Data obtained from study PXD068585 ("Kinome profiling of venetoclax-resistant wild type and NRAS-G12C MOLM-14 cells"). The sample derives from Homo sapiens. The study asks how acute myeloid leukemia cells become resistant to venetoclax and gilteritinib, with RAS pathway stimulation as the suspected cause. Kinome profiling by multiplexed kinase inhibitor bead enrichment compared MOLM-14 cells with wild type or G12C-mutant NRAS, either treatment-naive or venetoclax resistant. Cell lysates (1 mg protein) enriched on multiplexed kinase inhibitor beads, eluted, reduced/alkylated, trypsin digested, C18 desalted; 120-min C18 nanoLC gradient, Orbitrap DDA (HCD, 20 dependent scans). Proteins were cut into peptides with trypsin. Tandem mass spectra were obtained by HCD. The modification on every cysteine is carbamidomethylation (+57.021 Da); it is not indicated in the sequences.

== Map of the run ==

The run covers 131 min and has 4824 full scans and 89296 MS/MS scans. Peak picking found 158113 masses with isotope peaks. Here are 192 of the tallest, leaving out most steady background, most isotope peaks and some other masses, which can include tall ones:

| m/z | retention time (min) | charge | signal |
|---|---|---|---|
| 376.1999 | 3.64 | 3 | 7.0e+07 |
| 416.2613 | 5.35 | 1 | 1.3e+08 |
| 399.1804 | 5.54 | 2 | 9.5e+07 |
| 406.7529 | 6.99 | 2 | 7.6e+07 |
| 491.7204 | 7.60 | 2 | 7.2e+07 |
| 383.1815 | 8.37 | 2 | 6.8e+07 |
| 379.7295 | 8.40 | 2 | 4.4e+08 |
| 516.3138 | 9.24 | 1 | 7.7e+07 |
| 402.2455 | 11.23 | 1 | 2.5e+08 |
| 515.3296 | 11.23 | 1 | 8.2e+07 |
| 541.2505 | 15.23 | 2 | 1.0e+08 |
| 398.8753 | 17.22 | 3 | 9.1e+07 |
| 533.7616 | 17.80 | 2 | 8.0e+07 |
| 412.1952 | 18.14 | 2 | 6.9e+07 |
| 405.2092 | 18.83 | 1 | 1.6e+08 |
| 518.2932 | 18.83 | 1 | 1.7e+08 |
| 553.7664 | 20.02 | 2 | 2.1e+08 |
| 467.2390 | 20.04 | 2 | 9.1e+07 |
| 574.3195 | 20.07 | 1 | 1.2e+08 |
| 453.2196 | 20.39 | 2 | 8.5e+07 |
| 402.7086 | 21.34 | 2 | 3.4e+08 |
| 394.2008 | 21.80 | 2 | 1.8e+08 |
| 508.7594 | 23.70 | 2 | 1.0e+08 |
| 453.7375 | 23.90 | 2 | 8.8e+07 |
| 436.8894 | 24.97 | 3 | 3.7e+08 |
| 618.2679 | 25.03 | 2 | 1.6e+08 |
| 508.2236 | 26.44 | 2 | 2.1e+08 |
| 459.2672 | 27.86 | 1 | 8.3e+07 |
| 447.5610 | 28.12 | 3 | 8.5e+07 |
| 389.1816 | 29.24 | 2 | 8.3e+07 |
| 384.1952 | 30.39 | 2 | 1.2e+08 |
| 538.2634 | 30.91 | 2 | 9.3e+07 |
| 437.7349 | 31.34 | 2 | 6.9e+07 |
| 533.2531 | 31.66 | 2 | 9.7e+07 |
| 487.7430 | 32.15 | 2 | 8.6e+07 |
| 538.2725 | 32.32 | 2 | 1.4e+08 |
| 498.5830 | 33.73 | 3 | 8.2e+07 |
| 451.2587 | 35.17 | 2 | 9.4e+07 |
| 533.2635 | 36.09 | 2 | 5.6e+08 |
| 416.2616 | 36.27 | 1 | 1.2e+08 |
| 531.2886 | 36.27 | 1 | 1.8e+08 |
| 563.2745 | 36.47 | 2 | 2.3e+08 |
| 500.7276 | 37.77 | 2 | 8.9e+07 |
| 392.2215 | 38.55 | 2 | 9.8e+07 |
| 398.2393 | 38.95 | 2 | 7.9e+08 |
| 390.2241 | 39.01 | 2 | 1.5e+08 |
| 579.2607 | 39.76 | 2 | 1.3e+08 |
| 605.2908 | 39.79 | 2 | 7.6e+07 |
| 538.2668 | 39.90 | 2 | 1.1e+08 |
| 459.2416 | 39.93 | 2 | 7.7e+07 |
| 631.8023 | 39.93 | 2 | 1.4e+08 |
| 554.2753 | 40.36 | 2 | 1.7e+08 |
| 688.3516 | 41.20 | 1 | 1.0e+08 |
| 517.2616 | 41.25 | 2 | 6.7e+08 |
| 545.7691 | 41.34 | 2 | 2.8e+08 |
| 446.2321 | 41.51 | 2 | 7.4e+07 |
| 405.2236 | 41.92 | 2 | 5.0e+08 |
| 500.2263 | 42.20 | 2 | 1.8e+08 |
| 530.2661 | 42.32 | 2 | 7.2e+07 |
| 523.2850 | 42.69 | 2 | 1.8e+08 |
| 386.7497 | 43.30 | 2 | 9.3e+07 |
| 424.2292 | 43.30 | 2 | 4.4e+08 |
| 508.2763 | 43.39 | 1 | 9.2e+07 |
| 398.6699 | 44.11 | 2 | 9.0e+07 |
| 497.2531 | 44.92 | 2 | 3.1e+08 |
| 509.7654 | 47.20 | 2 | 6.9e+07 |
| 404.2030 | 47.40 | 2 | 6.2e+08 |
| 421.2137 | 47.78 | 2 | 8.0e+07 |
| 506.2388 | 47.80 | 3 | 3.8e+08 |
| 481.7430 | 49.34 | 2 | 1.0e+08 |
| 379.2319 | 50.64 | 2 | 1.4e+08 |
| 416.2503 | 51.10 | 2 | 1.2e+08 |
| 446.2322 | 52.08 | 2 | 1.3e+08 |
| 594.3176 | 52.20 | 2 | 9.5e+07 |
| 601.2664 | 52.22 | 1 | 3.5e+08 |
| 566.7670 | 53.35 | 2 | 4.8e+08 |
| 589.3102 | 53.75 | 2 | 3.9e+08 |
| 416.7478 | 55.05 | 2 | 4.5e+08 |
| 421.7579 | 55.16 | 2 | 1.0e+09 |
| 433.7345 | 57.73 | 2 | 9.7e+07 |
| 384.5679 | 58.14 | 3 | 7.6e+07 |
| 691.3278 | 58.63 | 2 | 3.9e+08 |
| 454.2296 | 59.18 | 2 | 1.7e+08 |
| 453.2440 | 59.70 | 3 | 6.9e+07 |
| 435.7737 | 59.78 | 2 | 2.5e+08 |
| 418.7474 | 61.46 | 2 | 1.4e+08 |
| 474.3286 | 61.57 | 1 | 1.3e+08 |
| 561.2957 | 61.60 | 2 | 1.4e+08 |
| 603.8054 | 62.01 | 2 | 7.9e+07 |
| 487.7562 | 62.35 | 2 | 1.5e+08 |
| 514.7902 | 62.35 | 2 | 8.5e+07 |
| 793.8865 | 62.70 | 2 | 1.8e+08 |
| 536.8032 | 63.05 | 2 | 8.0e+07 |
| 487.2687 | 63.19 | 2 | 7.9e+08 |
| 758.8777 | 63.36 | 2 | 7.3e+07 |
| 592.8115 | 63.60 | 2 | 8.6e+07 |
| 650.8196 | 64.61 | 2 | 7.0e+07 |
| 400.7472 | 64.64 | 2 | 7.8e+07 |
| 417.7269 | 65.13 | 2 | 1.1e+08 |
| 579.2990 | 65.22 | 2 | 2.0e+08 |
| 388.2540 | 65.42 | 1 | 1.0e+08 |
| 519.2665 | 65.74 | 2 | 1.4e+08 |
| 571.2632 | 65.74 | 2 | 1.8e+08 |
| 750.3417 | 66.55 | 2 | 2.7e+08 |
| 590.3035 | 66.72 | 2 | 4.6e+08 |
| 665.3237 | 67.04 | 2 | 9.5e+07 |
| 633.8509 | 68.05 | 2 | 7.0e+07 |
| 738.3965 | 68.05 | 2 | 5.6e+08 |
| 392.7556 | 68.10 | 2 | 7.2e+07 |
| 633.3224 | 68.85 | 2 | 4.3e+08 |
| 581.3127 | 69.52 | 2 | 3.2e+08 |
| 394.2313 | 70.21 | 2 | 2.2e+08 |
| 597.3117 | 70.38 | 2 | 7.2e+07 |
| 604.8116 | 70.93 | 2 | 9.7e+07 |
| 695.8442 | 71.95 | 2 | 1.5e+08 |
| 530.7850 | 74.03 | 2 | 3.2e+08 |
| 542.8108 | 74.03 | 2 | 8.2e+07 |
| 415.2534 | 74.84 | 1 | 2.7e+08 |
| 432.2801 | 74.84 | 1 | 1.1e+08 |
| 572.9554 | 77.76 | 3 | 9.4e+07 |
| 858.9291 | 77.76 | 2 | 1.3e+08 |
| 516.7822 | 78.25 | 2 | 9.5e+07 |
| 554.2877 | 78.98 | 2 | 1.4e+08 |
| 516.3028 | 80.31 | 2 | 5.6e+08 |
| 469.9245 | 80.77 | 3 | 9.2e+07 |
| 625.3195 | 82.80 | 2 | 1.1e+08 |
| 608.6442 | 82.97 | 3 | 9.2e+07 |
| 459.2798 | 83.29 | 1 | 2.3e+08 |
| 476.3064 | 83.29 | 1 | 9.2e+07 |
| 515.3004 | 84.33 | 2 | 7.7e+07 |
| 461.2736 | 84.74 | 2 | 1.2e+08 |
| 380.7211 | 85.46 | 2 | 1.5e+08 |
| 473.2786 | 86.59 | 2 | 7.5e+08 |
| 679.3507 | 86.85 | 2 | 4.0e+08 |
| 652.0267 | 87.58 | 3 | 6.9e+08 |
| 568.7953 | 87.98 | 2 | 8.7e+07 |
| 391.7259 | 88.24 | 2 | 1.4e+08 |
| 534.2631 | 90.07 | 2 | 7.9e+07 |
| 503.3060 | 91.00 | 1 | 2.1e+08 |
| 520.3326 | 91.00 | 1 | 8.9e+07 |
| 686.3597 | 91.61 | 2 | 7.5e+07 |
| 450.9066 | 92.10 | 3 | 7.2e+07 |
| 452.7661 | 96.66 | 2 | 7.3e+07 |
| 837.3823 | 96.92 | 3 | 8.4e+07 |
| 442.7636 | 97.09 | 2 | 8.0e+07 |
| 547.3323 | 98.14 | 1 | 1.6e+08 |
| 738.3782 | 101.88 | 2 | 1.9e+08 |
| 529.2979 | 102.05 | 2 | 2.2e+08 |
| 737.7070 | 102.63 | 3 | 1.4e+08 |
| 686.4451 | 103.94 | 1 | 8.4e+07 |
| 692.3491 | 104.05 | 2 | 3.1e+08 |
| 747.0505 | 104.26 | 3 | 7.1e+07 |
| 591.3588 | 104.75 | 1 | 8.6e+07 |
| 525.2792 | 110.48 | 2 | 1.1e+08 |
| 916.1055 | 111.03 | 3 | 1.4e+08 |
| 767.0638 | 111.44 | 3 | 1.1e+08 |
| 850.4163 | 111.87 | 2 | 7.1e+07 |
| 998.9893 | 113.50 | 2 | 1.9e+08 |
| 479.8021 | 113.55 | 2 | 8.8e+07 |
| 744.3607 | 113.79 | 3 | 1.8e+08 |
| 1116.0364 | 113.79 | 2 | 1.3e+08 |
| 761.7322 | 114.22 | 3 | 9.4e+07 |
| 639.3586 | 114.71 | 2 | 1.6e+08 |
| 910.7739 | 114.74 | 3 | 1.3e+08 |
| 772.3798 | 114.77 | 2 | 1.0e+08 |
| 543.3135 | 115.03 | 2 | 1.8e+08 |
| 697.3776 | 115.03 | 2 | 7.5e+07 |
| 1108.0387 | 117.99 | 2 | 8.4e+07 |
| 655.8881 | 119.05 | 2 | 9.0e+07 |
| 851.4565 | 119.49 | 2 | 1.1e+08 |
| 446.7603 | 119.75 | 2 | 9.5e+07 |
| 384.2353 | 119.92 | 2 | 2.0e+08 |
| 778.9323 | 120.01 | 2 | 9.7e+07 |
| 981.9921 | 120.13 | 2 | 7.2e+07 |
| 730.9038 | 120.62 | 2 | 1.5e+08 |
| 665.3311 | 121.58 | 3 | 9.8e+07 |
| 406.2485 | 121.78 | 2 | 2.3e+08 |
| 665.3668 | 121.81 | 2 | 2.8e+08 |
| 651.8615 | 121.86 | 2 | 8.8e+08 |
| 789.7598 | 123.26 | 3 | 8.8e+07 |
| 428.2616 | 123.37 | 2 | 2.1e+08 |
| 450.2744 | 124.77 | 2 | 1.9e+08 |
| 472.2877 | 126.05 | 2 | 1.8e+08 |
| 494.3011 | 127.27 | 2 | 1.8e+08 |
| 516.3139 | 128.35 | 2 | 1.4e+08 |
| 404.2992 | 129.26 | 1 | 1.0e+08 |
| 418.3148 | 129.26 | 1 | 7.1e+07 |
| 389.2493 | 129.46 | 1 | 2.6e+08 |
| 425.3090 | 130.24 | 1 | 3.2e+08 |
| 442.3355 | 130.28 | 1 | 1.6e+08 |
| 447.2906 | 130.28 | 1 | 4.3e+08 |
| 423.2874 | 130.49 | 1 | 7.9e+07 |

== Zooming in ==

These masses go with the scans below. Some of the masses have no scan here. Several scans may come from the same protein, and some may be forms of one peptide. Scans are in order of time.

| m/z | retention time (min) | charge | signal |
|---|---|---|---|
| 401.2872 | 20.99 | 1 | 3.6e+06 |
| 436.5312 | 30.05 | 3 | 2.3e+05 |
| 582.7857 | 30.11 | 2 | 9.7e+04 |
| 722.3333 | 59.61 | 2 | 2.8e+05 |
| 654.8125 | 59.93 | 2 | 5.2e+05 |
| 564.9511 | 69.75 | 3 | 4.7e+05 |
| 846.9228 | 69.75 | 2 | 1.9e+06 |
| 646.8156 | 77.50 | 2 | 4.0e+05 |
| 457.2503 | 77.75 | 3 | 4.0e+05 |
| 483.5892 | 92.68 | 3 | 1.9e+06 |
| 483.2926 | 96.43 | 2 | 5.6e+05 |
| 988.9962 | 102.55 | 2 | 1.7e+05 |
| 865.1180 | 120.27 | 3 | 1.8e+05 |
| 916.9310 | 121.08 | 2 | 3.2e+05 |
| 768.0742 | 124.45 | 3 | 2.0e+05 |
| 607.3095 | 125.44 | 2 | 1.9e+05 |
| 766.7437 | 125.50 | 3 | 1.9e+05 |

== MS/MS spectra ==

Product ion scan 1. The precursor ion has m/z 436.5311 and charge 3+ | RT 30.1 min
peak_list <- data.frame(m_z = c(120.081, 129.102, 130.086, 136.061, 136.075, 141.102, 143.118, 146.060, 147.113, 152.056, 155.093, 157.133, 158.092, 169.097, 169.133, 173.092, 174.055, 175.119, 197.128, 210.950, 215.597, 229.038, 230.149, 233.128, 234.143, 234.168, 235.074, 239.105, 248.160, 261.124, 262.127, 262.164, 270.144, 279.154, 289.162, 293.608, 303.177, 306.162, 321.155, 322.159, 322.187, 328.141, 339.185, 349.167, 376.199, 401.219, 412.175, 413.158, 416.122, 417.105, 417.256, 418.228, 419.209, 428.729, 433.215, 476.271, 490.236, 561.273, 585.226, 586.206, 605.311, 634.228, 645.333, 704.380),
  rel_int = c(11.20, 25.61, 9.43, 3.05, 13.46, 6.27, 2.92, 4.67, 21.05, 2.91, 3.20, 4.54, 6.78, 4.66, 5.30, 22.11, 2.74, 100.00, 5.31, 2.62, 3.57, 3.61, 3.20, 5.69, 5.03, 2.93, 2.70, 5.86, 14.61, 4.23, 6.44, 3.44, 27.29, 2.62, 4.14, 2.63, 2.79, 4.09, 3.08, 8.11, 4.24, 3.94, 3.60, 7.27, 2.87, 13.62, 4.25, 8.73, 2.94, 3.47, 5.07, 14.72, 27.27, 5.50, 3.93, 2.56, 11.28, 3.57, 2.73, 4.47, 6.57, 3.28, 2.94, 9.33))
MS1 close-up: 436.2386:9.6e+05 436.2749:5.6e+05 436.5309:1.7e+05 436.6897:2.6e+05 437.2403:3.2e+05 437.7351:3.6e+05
Sequence: M[Oxidation]FHDSLAGGSGGR
Reliability: 99%
From: Integrator complex subunit 5 (INTS5, Q6P9B9)
Fragment assignments: Imm-F at 120.08, y1-NH3+ at 158.09, y1+ at 175.12, y3+ at 289.16, y5+ at 433.22, y6+ at 490.24, y7+ at 561.27, b5+ at 634.23

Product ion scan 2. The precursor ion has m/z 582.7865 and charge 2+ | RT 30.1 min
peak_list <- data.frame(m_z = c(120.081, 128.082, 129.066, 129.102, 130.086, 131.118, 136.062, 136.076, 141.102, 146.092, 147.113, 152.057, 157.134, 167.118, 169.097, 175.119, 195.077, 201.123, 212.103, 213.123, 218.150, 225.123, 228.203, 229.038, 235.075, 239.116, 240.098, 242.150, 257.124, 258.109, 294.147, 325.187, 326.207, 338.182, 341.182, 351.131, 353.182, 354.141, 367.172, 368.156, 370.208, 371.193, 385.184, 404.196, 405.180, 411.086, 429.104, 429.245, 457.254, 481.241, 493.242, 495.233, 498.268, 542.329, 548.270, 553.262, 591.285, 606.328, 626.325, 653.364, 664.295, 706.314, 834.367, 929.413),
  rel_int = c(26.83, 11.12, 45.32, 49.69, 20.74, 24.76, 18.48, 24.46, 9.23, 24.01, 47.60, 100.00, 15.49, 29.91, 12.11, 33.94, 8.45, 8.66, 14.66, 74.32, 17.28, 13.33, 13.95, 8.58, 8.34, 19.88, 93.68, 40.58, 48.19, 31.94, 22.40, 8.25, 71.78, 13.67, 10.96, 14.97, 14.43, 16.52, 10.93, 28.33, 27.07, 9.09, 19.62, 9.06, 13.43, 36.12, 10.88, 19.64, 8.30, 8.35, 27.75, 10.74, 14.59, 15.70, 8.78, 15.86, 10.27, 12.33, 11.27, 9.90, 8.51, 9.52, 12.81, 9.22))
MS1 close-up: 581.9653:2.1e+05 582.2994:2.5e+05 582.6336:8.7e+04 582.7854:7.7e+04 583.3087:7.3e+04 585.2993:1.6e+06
Sequence: QQNLQGYDAK
Reliability: 80%
From: STE20-related kinase adapter protein alpha (STRADA, Q7RTN6), if the peptide is right
Fragment assignments: y1-H2O+ at 129.10, y1-NH3+ at 130.09, Imm-Y at 136.08, y1+ at 147.11, y2-NH3+ at 201.12, y2+ at 218.15, b2-H2O+ at 239.12, b2-NH3+ at 240.10, b2+ at 257.12, b3-NH3+ at 354.14, y5+ at 553.26, y6-NH3+ at 664.30, b8-H2O+ at 929.41

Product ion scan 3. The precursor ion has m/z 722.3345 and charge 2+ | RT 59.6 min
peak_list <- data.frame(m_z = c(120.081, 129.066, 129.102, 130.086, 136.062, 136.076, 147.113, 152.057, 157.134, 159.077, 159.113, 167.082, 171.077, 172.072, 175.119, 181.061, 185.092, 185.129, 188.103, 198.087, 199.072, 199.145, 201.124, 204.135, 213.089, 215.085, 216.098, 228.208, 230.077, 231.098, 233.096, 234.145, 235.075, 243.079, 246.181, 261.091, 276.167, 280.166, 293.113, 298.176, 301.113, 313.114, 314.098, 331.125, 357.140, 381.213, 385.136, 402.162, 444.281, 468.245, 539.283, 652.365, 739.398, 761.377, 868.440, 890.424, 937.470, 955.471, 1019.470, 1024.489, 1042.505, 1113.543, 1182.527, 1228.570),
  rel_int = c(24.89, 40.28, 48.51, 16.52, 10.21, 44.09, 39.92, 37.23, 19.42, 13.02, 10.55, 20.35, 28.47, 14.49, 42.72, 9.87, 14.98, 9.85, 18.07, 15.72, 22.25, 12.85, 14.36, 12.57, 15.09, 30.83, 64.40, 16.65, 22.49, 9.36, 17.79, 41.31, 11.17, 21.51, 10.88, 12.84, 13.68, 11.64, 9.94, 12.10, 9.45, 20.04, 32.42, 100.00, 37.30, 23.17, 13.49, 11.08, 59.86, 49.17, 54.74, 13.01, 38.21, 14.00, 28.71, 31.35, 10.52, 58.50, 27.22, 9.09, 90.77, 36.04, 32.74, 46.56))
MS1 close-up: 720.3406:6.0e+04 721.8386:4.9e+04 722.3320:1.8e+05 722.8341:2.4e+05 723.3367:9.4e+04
Sequence: TNDASSESIASFSK
Reliability: 99%
From: STE20-related kinase adapter protein alpha (STRADA, Q7RTN6)
Fragment assignments: Imm-F at 120.08, y1-H2O+ at 129.10, y1-NH3+ at 130.09, y1+ at 147.11, internal IA-CO at 157.13, internal AS at 159.08, internal IA at 185.13, a2+ at 188.10, b2-H2O+ at 198.09, b2-NH3+ at 199.07, internal SI at 201.12, b2+ at 216.10, internal ND at 230.08, y2+ at 234.15, internal NDA at 301.11, b3-H2O+ at 313.11, b3-NH3+ at 314.10, b3+ at 331.13, y3+ at 381.21, b4-NH3+ at 385.14, b4+ at 402.16, y4+ at 468.25, y5+ at 539.28, y6+ at 652.37, y7+ at 739.40, y8+ at 868.44, y9-H2O+ at 937.47, y9+ at 955.47, y10-H2O+ at 1024.49, y10+ at 1042.51, y11+ at 1113.54, y12+ at 1228.57

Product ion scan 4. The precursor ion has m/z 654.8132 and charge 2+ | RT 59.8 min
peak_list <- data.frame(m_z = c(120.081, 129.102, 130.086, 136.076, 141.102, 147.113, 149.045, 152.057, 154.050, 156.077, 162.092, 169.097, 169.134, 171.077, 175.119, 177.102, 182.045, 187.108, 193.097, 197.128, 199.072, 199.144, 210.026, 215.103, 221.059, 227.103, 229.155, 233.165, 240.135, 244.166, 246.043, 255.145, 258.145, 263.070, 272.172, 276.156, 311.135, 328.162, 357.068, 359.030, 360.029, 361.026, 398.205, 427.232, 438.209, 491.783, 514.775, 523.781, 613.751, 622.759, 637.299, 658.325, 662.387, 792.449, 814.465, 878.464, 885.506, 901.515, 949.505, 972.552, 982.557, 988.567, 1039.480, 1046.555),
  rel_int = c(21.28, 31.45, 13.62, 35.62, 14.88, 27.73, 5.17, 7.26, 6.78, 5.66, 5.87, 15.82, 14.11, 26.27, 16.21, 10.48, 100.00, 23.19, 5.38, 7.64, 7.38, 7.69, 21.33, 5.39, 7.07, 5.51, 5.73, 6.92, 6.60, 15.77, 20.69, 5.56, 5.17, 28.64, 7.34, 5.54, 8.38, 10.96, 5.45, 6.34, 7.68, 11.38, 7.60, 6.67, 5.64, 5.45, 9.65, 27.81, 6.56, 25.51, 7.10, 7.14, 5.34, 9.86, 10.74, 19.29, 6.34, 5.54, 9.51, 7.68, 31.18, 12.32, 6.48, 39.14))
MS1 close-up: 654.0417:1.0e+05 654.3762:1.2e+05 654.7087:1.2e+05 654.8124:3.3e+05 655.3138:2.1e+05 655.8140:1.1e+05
Sequence: DM[Oxidation]PATQM[Oxidation]LLEK
Reliability: 99%
From: STE20-related kinase adapter protein alpha (STRADA, Q7RTN6)
Fragment assignments: y1-H2O+ at 129.10, y1-NH3+ at 130.09, y1+ at 147.11, b2-CH4SO+ at 199.07, y2-H2O+ at 258.15, b2+ at 263.07, y2+ at 276.16, internal PATQ at 398.21, y9-CH4SO++ at 491.78, y9-H2O++ at 514.78, y9++ at 523.78, internal PATQM[Oxidation]L at 658.33, y7-CH4SO+ at 814.47, y7+ at 878.46, y8-CH4SO+ at 885.51, y8+ at 949.51, y9-CH4SO+ at 982.56, y9+ at 1046.56
Probable second peptide in the scan: KPLPPEPAAAPVSTSELKK/3 at m/z 654.04, with b6+ at 662.39, y7+ at 792.45, b9+ at 901.52, b10+ at 972.55, y9+ at 988.57

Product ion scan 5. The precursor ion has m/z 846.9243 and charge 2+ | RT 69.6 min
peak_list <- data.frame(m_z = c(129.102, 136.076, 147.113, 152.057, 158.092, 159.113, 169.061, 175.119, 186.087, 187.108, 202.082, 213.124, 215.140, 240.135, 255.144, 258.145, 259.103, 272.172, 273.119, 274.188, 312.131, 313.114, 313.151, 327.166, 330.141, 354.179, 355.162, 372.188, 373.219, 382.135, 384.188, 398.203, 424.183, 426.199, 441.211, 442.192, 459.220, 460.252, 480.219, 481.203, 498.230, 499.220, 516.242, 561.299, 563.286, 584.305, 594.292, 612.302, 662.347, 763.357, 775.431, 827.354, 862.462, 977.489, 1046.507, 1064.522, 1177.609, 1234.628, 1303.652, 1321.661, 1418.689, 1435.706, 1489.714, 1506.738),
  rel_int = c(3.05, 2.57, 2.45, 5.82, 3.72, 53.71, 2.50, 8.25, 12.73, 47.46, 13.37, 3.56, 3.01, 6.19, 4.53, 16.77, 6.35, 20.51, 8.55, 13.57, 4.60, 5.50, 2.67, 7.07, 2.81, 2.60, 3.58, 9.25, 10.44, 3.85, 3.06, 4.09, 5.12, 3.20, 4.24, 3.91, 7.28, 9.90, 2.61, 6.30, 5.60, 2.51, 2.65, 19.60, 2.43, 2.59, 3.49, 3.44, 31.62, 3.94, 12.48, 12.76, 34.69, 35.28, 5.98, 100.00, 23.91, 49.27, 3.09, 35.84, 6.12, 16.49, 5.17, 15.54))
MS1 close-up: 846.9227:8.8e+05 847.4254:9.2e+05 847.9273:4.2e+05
Sequence: SVANSGLSDSLTTSTPR
Reliability: 99%
From: STE20-related kinase adapter protein alpha (STRADA, Q7RTN6)
Fragment assignments: y1-NH3+ at 158.09, a2+ at 159.11, y1+ at 175.12, internal AN at 186.09, b2+ at 187.11, internal NS at 202.08, internal LT at 215.14, b3-H2O+ at 240.14, y2-NH3+ at 255.14, b3+ at 258.15, internal NSG at 259.10, y2+ at 272.17, internal ANS at 273.12, internal ANSG at 330.14, b4-H2O+ at 354.18, b4-NH3+ at 355.16, b4+ at 372.19, y3+ at 373.22, b5-H2O+ at 441.21, b5-NH3+ at 442.19, b5+ at 459.22, y4+ at 460.25, b6-H2O+ at 498.23, b6-NH3+ at 499.22, b6+ at 516.24, y5+ at 561.30, b7-NH3+ at 612.30, y6+ at 662.35, y7+ at 775.43, y8+ at 862.46, y9+ at 977.49, y10-H2O+ at 1046.51, y10+ at 1064.52, y11+ at 1177.61, y12+ at 1234.63, y13-H2O+ at 1303.65, y13+ at 1321.66, y14-NH3+ at 1418.69, y14+ at 1435.71, y15-NH3+ at 1489.71, y15+ at 1506.74

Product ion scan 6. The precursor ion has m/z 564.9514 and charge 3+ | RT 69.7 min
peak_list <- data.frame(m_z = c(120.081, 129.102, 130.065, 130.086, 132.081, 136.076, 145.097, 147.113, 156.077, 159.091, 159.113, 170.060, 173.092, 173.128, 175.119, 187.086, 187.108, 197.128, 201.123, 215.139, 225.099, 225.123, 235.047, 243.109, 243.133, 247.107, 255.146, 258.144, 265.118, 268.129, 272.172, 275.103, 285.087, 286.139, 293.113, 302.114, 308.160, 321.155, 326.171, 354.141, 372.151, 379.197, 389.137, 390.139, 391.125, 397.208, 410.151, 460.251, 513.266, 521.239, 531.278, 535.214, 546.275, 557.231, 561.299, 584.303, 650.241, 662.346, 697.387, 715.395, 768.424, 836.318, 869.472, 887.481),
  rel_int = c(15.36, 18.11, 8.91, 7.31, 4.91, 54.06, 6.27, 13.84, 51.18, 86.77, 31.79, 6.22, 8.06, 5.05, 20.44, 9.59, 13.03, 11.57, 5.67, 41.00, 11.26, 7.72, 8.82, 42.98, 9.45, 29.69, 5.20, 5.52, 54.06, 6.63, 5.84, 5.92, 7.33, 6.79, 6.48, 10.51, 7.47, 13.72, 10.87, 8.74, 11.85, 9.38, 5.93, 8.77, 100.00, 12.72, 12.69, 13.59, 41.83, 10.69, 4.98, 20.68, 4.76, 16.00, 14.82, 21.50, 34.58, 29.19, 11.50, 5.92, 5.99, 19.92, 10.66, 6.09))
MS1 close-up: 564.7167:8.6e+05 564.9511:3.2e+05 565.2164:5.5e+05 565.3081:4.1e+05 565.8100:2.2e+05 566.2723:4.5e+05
Same neutral mass as scan 5, at another charge and at about the same time. Shared peaks include that scan's b2+, b3+, y1+, y2+, y4+, y5+ and y6+.
Sequence: SVANSGLSDSLTTSTPR
Reliability: 90%
From: STE20-related kinase adapter protein alpha (STRADA, Q7RTN6)
Fragment assignments: a2+ at 159.11, y1+ at 175.12, b2+ at 187.11, y2-NH3+ at 255.15, b3+ at 258.14, y2+ at 272.17, y4+ at 460.25, y5+ at 561.30, y6+ at 662.35

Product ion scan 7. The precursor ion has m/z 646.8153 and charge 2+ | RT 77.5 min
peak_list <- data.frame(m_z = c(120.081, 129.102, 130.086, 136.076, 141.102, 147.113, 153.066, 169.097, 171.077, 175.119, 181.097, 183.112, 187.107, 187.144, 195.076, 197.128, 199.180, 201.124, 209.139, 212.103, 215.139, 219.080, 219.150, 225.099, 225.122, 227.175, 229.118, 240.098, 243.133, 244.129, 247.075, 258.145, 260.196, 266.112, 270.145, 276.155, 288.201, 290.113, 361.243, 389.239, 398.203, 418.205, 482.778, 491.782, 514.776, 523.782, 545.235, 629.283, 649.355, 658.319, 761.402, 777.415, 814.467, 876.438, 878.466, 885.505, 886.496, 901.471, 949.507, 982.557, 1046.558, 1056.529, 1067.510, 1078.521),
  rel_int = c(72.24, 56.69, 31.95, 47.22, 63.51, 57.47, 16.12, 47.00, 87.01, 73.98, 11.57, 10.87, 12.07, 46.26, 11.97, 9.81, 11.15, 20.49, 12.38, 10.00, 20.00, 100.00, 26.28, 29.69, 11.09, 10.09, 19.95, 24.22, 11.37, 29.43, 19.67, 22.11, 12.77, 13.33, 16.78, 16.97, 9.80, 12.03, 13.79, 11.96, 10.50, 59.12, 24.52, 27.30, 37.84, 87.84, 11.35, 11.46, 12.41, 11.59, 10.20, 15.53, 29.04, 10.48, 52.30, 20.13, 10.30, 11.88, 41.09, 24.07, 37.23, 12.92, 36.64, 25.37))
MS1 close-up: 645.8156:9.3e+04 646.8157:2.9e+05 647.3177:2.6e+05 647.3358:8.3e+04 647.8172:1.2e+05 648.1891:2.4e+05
Compared with scan 4, this peptide measures about 16.00 Da lighter. Shared peaks include that scan's y1+, y2+, y7+, y8+, y9+ and y9++. Shifted by that mass: scan 4's b2+ to 247.08.
Sequence: DMPATQM[Oxidation]LLEK
Reliability: 99%
From: STE20-related kinase adapter protein alpha (STRADA, Q7RTN6)
Fragment assignments: y1-H2O+ at 129.10, y1-NH3+ at 130.09, y1+ at 147.11, a2+ at 219.08, b2+ at 247.08, y2-H2O+ at 258.15, internal PAT at 270.15, y2+ at 276.16, y3+ at 389.24, internal PATQ at 398.20, y9-CH4SO++ at 491.78, y9-H2O++ at 514.78, y9++ at 523.78, internal PATQM[Oxidation] at 545.24, y5+ at 649.36, internal PATQM[Oxidation]L at 658.32, y6+ at 777.42, y7-CH4SO+ at 814.47, y7+ at 878.47, y8-CH4SO+ at 885.51, y8+ at 949.51, y9-CH4SO+ at 982.56, y9+ at 1046.56

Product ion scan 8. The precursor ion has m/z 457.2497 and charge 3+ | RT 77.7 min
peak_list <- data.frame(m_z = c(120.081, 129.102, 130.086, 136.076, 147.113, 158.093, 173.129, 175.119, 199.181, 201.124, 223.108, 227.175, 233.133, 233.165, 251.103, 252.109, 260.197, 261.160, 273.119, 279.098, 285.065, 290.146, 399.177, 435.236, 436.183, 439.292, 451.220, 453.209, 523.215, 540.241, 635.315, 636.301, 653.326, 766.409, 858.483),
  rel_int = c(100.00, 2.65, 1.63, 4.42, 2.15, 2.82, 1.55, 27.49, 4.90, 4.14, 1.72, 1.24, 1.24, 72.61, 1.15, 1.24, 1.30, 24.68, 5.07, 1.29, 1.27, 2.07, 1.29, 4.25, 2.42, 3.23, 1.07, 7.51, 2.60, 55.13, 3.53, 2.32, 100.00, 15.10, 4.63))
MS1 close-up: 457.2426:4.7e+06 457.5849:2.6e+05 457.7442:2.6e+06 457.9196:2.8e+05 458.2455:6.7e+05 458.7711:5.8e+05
Sequence: LFNHPNIVPYR
Reliability: 90%
From: STE20-related kinase adapter protein alpha (STRADA, Q7RTN6)
Fragment assignments: Imm-F at 120.08, Imm-Y at 136.08, y1-NH3+ at 158.09, y1+ at 175.12, a2+ at 233.17, internal NH at 252.11, b2+ at 261.16, internal FNH at 399.18, y3+ at 435.24, y7+ at 858.48

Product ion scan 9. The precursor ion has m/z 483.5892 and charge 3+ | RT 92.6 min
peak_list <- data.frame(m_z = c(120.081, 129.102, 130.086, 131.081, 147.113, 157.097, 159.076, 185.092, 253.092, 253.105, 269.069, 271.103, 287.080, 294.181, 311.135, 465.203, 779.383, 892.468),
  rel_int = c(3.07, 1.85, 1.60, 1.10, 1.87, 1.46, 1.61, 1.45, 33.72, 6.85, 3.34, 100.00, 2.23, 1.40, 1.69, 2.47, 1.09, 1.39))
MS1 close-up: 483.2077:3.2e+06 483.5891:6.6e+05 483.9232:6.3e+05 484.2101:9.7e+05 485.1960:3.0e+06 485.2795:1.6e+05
Sequence: PSASTLLNHSFFK
Reliability: 90%
From: STE20-related kinase adapter protein alpha (STRADA, Q7RTN6)
Fragment assignments: Imm-F at 120.08, y1-H2O+ at 129.10, y1-NH3+ at 130.09, y1+ at 147.11, a2+ at 157.10, b2+ at 185.09, y2+ at 294.18, y6+ at 779.38, y7+ at 892.47

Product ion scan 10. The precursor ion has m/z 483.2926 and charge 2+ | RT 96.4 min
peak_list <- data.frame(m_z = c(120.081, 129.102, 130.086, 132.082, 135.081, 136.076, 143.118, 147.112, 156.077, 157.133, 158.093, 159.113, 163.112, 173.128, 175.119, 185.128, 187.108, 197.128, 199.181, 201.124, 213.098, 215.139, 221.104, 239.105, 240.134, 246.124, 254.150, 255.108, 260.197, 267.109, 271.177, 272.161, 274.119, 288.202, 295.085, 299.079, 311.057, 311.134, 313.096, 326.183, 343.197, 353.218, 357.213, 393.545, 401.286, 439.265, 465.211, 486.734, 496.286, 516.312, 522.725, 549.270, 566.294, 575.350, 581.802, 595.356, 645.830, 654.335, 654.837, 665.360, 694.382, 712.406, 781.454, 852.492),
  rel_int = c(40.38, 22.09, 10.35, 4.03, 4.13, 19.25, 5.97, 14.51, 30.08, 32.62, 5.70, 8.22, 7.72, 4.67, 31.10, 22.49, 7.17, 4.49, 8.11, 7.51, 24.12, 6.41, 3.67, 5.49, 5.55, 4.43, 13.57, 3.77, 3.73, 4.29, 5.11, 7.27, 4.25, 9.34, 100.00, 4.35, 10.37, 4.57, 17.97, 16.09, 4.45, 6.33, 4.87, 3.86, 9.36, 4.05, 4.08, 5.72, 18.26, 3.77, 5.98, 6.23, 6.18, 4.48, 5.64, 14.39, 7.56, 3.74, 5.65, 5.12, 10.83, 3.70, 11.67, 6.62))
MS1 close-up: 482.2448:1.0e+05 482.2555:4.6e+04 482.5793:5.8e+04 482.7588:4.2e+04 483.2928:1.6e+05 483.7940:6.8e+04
Sequence: IASVVGILGH
Reliability: 99%
From: Integrator complex subunit 5 (INTS5, Q6P9B9)
Fragment assignments: y1+ at 156.08, a2+ at 157.13, b2+ at 185.13, y2+ at 213.10, b3-H2O+ at 254.15, b3+ at 272.16, y3+ at 326.18, internal SVVG at 343.20, b4-H2O+ at 353.22, internal ASVV at 357.21, y4+ at 439.27, y5+ at 496.29, y6+ at 595.36, y8+ at 781.45, y9+ at 852.49

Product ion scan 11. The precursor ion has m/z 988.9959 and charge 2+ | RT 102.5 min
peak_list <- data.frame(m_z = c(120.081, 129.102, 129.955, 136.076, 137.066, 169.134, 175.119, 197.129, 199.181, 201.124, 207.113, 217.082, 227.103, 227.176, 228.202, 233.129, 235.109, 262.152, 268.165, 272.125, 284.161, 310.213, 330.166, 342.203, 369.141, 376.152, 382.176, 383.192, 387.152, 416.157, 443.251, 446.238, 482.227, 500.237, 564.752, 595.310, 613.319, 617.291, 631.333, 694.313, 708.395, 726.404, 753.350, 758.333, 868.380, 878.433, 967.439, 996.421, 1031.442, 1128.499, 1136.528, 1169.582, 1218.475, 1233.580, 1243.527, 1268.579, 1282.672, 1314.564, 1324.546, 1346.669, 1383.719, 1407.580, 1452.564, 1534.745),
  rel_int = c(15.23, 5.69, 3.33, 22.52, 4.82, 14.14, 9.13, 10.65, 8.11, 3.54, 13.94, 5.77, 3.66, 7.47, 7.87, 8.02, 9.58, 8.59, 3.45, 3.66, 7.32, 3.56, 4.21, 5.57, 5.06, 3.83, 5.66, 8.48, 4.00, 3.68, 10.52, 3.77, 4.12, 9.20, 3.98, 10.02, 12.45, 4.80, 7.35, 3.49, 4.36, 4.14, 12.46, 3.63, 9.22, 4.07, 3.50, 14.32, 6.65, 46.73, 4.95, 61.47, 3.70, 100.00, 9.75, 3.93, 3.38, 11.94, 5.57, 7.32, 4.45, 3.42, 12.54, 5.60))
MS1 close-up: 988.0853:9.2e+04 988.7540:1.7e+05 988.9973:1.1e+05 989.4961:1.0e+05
Sequence: LLDTSTIPAEELTM[Oxidation]SPSR
Reliability: 99%
From: STE20-related kinase adapter protein alpha (STRADA, Q7RTN6)
Fragment assignments: y1+ at 175.12, a2+ at 199.18, b2+ at 227.18, y2+ at 262.15, internal SPS at 272.13, internal LDT at 330.17, b3+ at 342.20, b4+ at 443.25, y4+ at 446.24, b6-H2O+ at 613.32, y11++ at 617.29, b6+ at 631.33, b7-H2O+ at 726.40, y10+ at 1136.53, y11-CH4SO+ at 1169.58, y11+ at 1233.58, y12-CH4SO+ at 1282.67, y12+ at 1346.67, y13-CH4SO+ at 1383.72, y14+ at 1534.75

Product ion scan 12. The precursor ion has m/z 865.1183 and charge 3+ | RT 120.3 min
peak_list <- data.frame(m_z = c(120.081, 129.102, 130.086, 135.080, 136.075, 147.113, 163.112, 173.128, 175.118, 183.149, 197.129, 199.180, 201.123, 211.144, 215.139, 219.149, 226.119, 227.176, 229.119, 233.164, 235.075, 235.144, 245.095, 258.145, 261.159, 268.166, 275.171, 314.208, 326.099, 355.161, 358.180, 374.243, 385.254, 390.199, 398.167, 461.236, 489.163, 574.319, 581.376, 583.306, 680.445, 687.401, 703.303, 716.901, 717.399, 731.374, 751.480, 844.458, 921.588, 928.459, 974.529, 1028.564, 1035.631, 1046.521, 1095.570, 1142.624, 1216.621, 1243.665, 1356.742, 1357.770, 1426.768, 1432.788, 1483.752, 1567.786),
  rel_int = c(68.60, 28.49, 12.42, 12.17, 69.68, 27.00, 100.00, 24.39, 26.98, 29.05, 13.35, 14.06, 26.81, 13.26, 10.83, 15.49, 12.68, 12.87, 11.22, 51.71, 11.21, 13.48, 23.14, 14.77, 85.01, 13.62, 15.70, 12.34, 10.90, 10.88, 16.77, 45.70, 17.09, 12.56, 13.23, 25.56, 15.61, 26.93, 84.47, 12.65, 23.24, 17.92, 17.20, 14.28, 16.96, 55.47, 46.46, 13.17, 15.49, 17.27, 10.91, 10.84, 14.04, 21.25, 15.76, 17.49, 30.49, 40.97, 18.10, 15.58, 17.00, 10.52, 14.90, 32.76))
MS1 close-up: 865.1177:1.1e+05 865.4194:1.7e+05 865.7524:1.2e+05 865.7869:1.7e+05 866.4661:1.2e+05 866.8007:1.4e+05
Sequence: unassigned

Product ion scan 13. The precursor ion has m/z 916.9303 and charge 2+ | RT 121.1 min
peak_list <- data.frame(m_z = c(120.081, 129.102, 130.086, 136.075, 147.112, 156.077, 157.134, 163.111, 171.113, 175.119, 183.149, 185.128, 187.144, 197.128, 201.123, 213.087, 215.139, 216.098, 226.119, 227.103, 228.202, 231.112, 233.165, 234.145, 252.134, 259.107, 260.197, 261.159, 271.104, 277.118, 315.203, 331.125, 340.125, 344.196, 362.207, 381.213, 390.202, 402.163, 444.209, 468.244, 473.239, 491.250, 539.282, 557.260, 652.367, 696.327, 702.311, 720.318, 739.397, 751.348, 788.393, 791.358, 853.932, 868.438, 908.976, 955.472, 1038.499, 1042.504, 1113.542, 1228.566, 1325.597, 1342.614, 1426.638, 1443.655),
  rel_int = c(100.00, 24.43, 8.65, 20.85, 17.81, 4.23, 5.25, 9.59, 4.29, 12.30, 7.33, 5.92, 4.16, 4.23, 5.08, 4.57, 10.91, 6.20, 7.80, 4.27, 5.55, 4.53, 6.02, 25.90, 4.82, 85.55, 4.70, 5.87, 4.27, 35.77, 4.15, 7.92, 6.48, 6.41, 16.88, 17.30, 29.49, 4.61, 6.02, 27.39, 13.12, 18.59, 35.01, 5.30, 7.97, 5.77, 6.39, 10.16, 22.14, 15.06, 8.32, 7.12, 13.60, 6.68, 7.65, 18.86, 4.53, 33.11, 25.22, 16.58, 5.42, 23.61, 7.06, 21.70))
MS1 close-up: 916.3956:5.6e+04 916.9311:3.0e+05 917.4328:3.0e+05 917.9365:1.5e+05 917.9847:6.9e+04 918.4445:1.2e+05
Against scan 3, the neutral mass is about 389.19 Da heavier. Shared peaks include that scan's y5+, y6+, y7+, y8+, y9+, y10+, y11+ and y12+. Shifted by that mass: scan 3's b3+ to 720.32 (b6+ here), b4+ to 791.36 (b7+ here).
Sequence: [Acetyl]-SFLTNDASSESIASFSK
Reliability: 99%
From: a variant or close relative of STE20-related kinase adapter protein alpha (STRADA, Q7RTN6)
Fragment assignments: Imm-F at 120.08, y1-H2O+ at 129.10, y1-NH3+ at 130.09, y1+ at 147.11, internal IA-CO at 157.13, internal IA at 185.13, internal LT-CO at 187.14, internal LT-H2O at 197.13, internal SI at 201.12, internal LT at 215.14, internal TN at 216.10, internal FL-CO at 233.17, y2+ at 234.15, b2-H2O+ at 259.11, internal FL at 261.16, b2+ at 277.12, internal TND at 331.13, a3+ at 362.21, y3+ at 381.21, b3+ at 390.20, internal TNDA at 402.16, internal LTND at 444.21, y4+ at 468.24, b4-H2O+ at 473.24, b4+ at 491.25, y5+ at 539.28, y6+ at 652.37, b6-H2O+ at 702.31, b6+ at 720.32, y7+ at 739.40, b7+ at 791.36, y8+ at 868.44, y9+ at 955.47, y10+ at 1042.50, y11+ at 1113.54, y12+ at 1228.57, y13+ at 1342.61, y14-NH3+ at 1426.64, y14+ at 1443.66

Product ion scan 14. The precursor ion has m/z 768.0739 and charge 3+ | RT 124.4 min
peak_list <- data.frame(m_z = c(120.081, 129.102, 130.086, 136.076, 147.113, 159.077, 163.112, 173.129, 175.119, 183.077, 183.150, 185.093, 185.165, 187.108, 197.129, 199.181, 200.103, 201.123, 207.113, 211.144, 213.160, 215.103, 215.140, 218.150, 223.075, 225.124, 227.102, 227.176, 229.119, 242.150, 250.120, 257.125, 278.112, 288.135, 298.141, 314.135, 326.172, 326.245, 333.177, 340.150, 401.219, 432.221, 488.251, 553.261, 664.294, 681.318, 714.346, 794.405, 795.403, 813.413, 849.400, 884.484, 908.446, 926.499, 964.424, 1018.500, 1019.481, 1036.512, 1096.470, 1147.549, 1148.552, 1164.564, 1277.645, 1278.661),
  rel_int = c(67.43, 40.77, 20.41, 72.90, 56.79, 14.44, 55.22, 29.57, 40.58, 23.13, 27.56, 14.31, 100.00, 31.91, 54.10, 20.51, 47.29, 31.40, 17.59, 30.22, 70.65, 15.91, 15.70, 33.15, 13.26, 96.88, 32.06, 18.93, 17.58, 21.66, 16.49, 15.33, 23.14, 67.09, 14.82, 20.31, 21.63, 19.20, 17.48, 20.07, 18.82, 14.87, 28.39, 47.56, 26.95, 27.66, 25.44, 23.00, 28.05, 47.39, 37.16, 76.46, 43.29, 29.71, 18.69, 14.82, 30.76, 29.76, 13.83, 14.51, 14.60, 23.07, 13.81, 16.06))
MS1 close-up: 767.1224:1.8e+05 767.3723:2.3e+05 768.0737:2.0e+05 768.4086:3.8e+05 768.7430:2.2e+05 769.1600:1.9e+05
Sequence: VLPW[Trp->Kynurenin]LSPEVLQQNLQGYDAK
Reliability: 80%
From: STE20-related kinase adapter protein alpha (STRADA, Q7RTN6), if the peptide is right
Fragment assignments: y1-H2O+ at 129.10, y1-NH3+ at 130.09, Imm-Y at 136.08, y1+ at 147.11, a2+ at 185.17, y2-NH3+ at 201.12, b2+ at 213.16, y2+ at 218.15, internal SPE at 314.14, internal PEV at 326.17, y3+ at 333.18, internal LPW[Trp->Kynurenin] at 401.22, internal PW[Trp->Kynurenin]LS at 488.25, y5+ at 553.26, y6-NH3+ at 664.29, y6+ at 681.32, internal PW[Trp->Kynurenin]LSPE at 714.35, y7+ at 794.41, y8+ at 908.45, b8+ at 926.50, y9-H2O+ at 1018.50, y9-NH3+ at 1019.48, y9+ at 1036.51, y10-NH3+ at 1147.55, y10-NH3+ iso1 at 1148.55, y10+ at 1164.56, y11+ at 1277.65

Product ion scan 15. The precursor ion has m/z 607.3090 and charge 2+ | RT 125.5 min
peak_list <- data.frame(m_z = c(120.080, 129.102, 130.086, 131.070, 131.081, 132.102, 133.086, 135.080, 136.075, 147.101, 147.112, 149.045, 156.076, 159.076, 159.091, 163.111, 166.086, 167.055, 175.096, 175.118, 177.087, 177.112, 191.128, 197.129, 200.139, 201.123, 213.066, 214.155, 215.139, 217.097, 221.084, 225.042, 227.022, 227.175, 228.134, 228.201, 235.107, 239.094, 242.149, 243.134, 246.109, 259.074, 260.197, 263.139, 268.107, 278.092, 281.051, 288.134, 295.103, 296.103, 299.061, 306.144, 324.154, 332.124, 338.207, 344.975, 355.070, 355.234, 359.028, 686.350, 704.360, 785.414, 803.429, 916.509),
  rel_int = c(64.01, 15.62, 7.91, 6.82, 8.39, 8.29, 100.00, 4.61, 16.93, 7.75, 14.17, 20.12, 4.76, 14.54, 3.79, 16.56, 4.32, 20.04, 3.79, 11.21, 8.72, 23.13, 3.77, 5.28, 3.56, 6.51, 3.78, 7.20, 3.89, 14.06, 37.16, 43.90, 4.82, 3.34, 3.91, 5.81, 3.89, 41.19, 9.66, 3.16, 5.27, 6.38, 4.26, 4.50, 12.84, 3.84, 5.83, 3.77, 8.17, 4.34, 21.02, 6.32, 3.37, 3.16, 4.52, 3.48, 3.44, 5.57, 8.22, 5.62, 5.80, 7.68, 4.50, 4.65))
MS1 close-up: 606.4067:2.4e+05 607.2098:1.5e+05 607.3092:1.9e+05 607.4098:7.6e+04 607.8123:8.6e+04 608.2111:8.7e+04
Sequence: QLIFDSVFSAS
Reliability: 75%
From: Sorting and assembly machinery component 50 homolog (SAMM50, Q9Y512), if the peptide is right
Fragment assignments: Imm-F at 120.08, y2-H2O+ at 159.08, y2+ at 177.09, a2+ at 214.16, b2+ at 242.15, y3-H2O+ at 246.11, b3-NH3+ at 338.21, b3+ at 355.23, b6-H2O+ at 686.35, b6+ at 704.36, b7-H2O+ at 785.41, b7+ at 803.43

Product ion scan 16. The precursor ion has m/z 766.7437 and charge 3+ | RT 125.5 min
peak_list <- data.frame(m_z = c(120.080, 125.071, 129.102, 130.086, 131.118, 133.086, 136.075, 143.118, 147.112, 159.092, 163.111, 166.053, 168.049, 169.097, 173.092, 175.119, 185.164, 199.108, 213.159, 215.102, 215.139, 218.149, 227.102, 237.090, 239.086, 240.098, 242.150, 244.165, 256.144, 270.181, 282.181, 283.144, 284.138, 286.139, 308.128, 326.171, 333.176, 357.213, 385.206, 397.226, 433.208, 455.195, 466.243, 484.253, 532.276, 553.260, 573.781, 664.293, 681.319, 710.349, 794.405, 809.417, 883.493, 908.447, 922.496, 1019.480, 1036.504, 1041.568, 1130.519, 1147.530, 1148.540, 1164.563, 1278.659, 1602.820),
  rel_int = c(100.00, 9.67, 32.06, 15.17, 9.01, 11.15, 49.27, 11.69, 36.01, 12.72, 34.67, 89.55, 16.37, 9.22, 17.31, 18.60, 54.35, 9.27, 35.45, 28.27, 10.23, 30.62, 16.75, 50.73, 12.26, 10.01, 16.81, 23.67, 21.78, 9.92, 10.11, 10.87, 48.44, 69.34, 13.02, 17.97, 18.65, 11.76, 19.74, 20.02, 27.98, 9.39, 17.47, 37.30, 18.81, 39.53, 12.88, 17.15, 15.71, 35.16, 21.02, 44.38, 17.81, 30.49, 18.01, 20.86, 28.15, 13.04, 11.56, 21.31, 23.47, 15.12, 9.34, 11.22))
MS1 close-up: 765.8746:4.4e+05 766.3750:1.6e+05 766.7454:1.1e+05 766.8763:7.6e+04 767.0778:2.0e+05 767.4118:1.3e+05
Sequence: VLPWLSPEVLQQNLQGYDAK
Reliability: 99%
From: STE20-related kinase adapter protein alpha (STRADA, Q7RTN6)
Fragment assignments: y1-H2O+ at 129.10, y1-NH3+ at 130.09, Imm-Y at 136.08, y1+ at 147.11, Imm-W at 159.09, a2+ at 185.16, b2+ at 213.16, y2+ at 218.15, internal PEV at 326.17, y3+ at 333.18, internal PWLS at 484.25, y5+ at 553.26, y10-H2O++ at 573.78, y6-NH3+ at 664.29, y6+ at 681.32, internal PWLSPE at 710.35, y7+ at 794.41, y8+ at 908.45, b8+ at 922.50, y9-NH3+ at 1019.48, y9+ at 1036.50, y10-NH3+ at 1147.53, y10-NH3+ iso1 at 1148.54, y10+ at 1164.56, y14+ at 1602.82

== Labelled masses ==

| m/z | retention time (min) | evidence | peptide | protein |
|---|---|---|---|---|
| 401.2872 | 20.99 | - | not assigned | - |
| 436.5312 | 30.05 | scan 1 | M[Oxidation]FHDSLAGGSGGR | INTS5 |
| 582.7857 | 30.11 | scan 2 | QQNLQGYDAK (uncertain) | STRADA, if the peptide is right |
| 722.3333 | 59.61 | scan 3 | TNDASSESIASFSK | STRADA |
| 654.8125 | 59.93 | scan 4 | DM[Oxidation]PATQM[Oxidation]LLEK | STRADA |
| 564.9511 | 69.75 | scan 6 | SVANSGLSDSLTTSTPR | STRADA |
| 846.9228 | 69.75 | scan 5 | SVANSGLSDSLTTSTPR | STRADA |
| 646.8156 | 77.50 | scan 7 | DMPATQM[Oxidation]LLEK | STRADA |
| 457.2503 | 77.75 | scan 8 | LFNHPNIVPYR | STRADA |
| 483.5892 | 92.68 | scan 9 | PSASTLLNHSFFK | STRADA |
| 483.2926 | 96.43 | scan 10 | IASVVGILGH | INTS5 |
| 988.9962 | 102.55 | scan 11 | LLDTSTIPAEELTM[Oxidation]SPSR | STRADA |
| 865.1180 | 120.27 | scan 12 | not assigned | - |
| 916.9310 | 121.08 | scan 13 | [Acetyl]-SFLTNDASSESIASFSK | a variant or close relative of STRADA |
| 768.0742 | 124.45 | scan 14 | VLPW[Trp->Kynurenin]LSPEVLQQNLQGYDAK (uncertain) | STRADA, if the peptide is right |
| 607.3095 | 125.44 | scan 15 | QLIFDSVFSAS (uncertain) | SAMM50, if the peptide is right |
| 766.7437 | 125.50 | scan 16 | VLPWLSPEVLQQNLQGYDAK | STRADA |

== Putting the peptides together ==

- Scans 1 and 10: 2 peptides of Integrator complex subunit 5 (INTS5, Q6P9B9). These scans cover residues 291-300 and 316-328 of its 1019 residues.
- Scans 3, 4, 5, 6, 7, 8, 9, 11, 13 and 16: 8 peptides of STE20-related kinase adapter protein alpha (STRADA, Q7RTN6) or of its close relatives. Scans 2 and 14 may belong here too.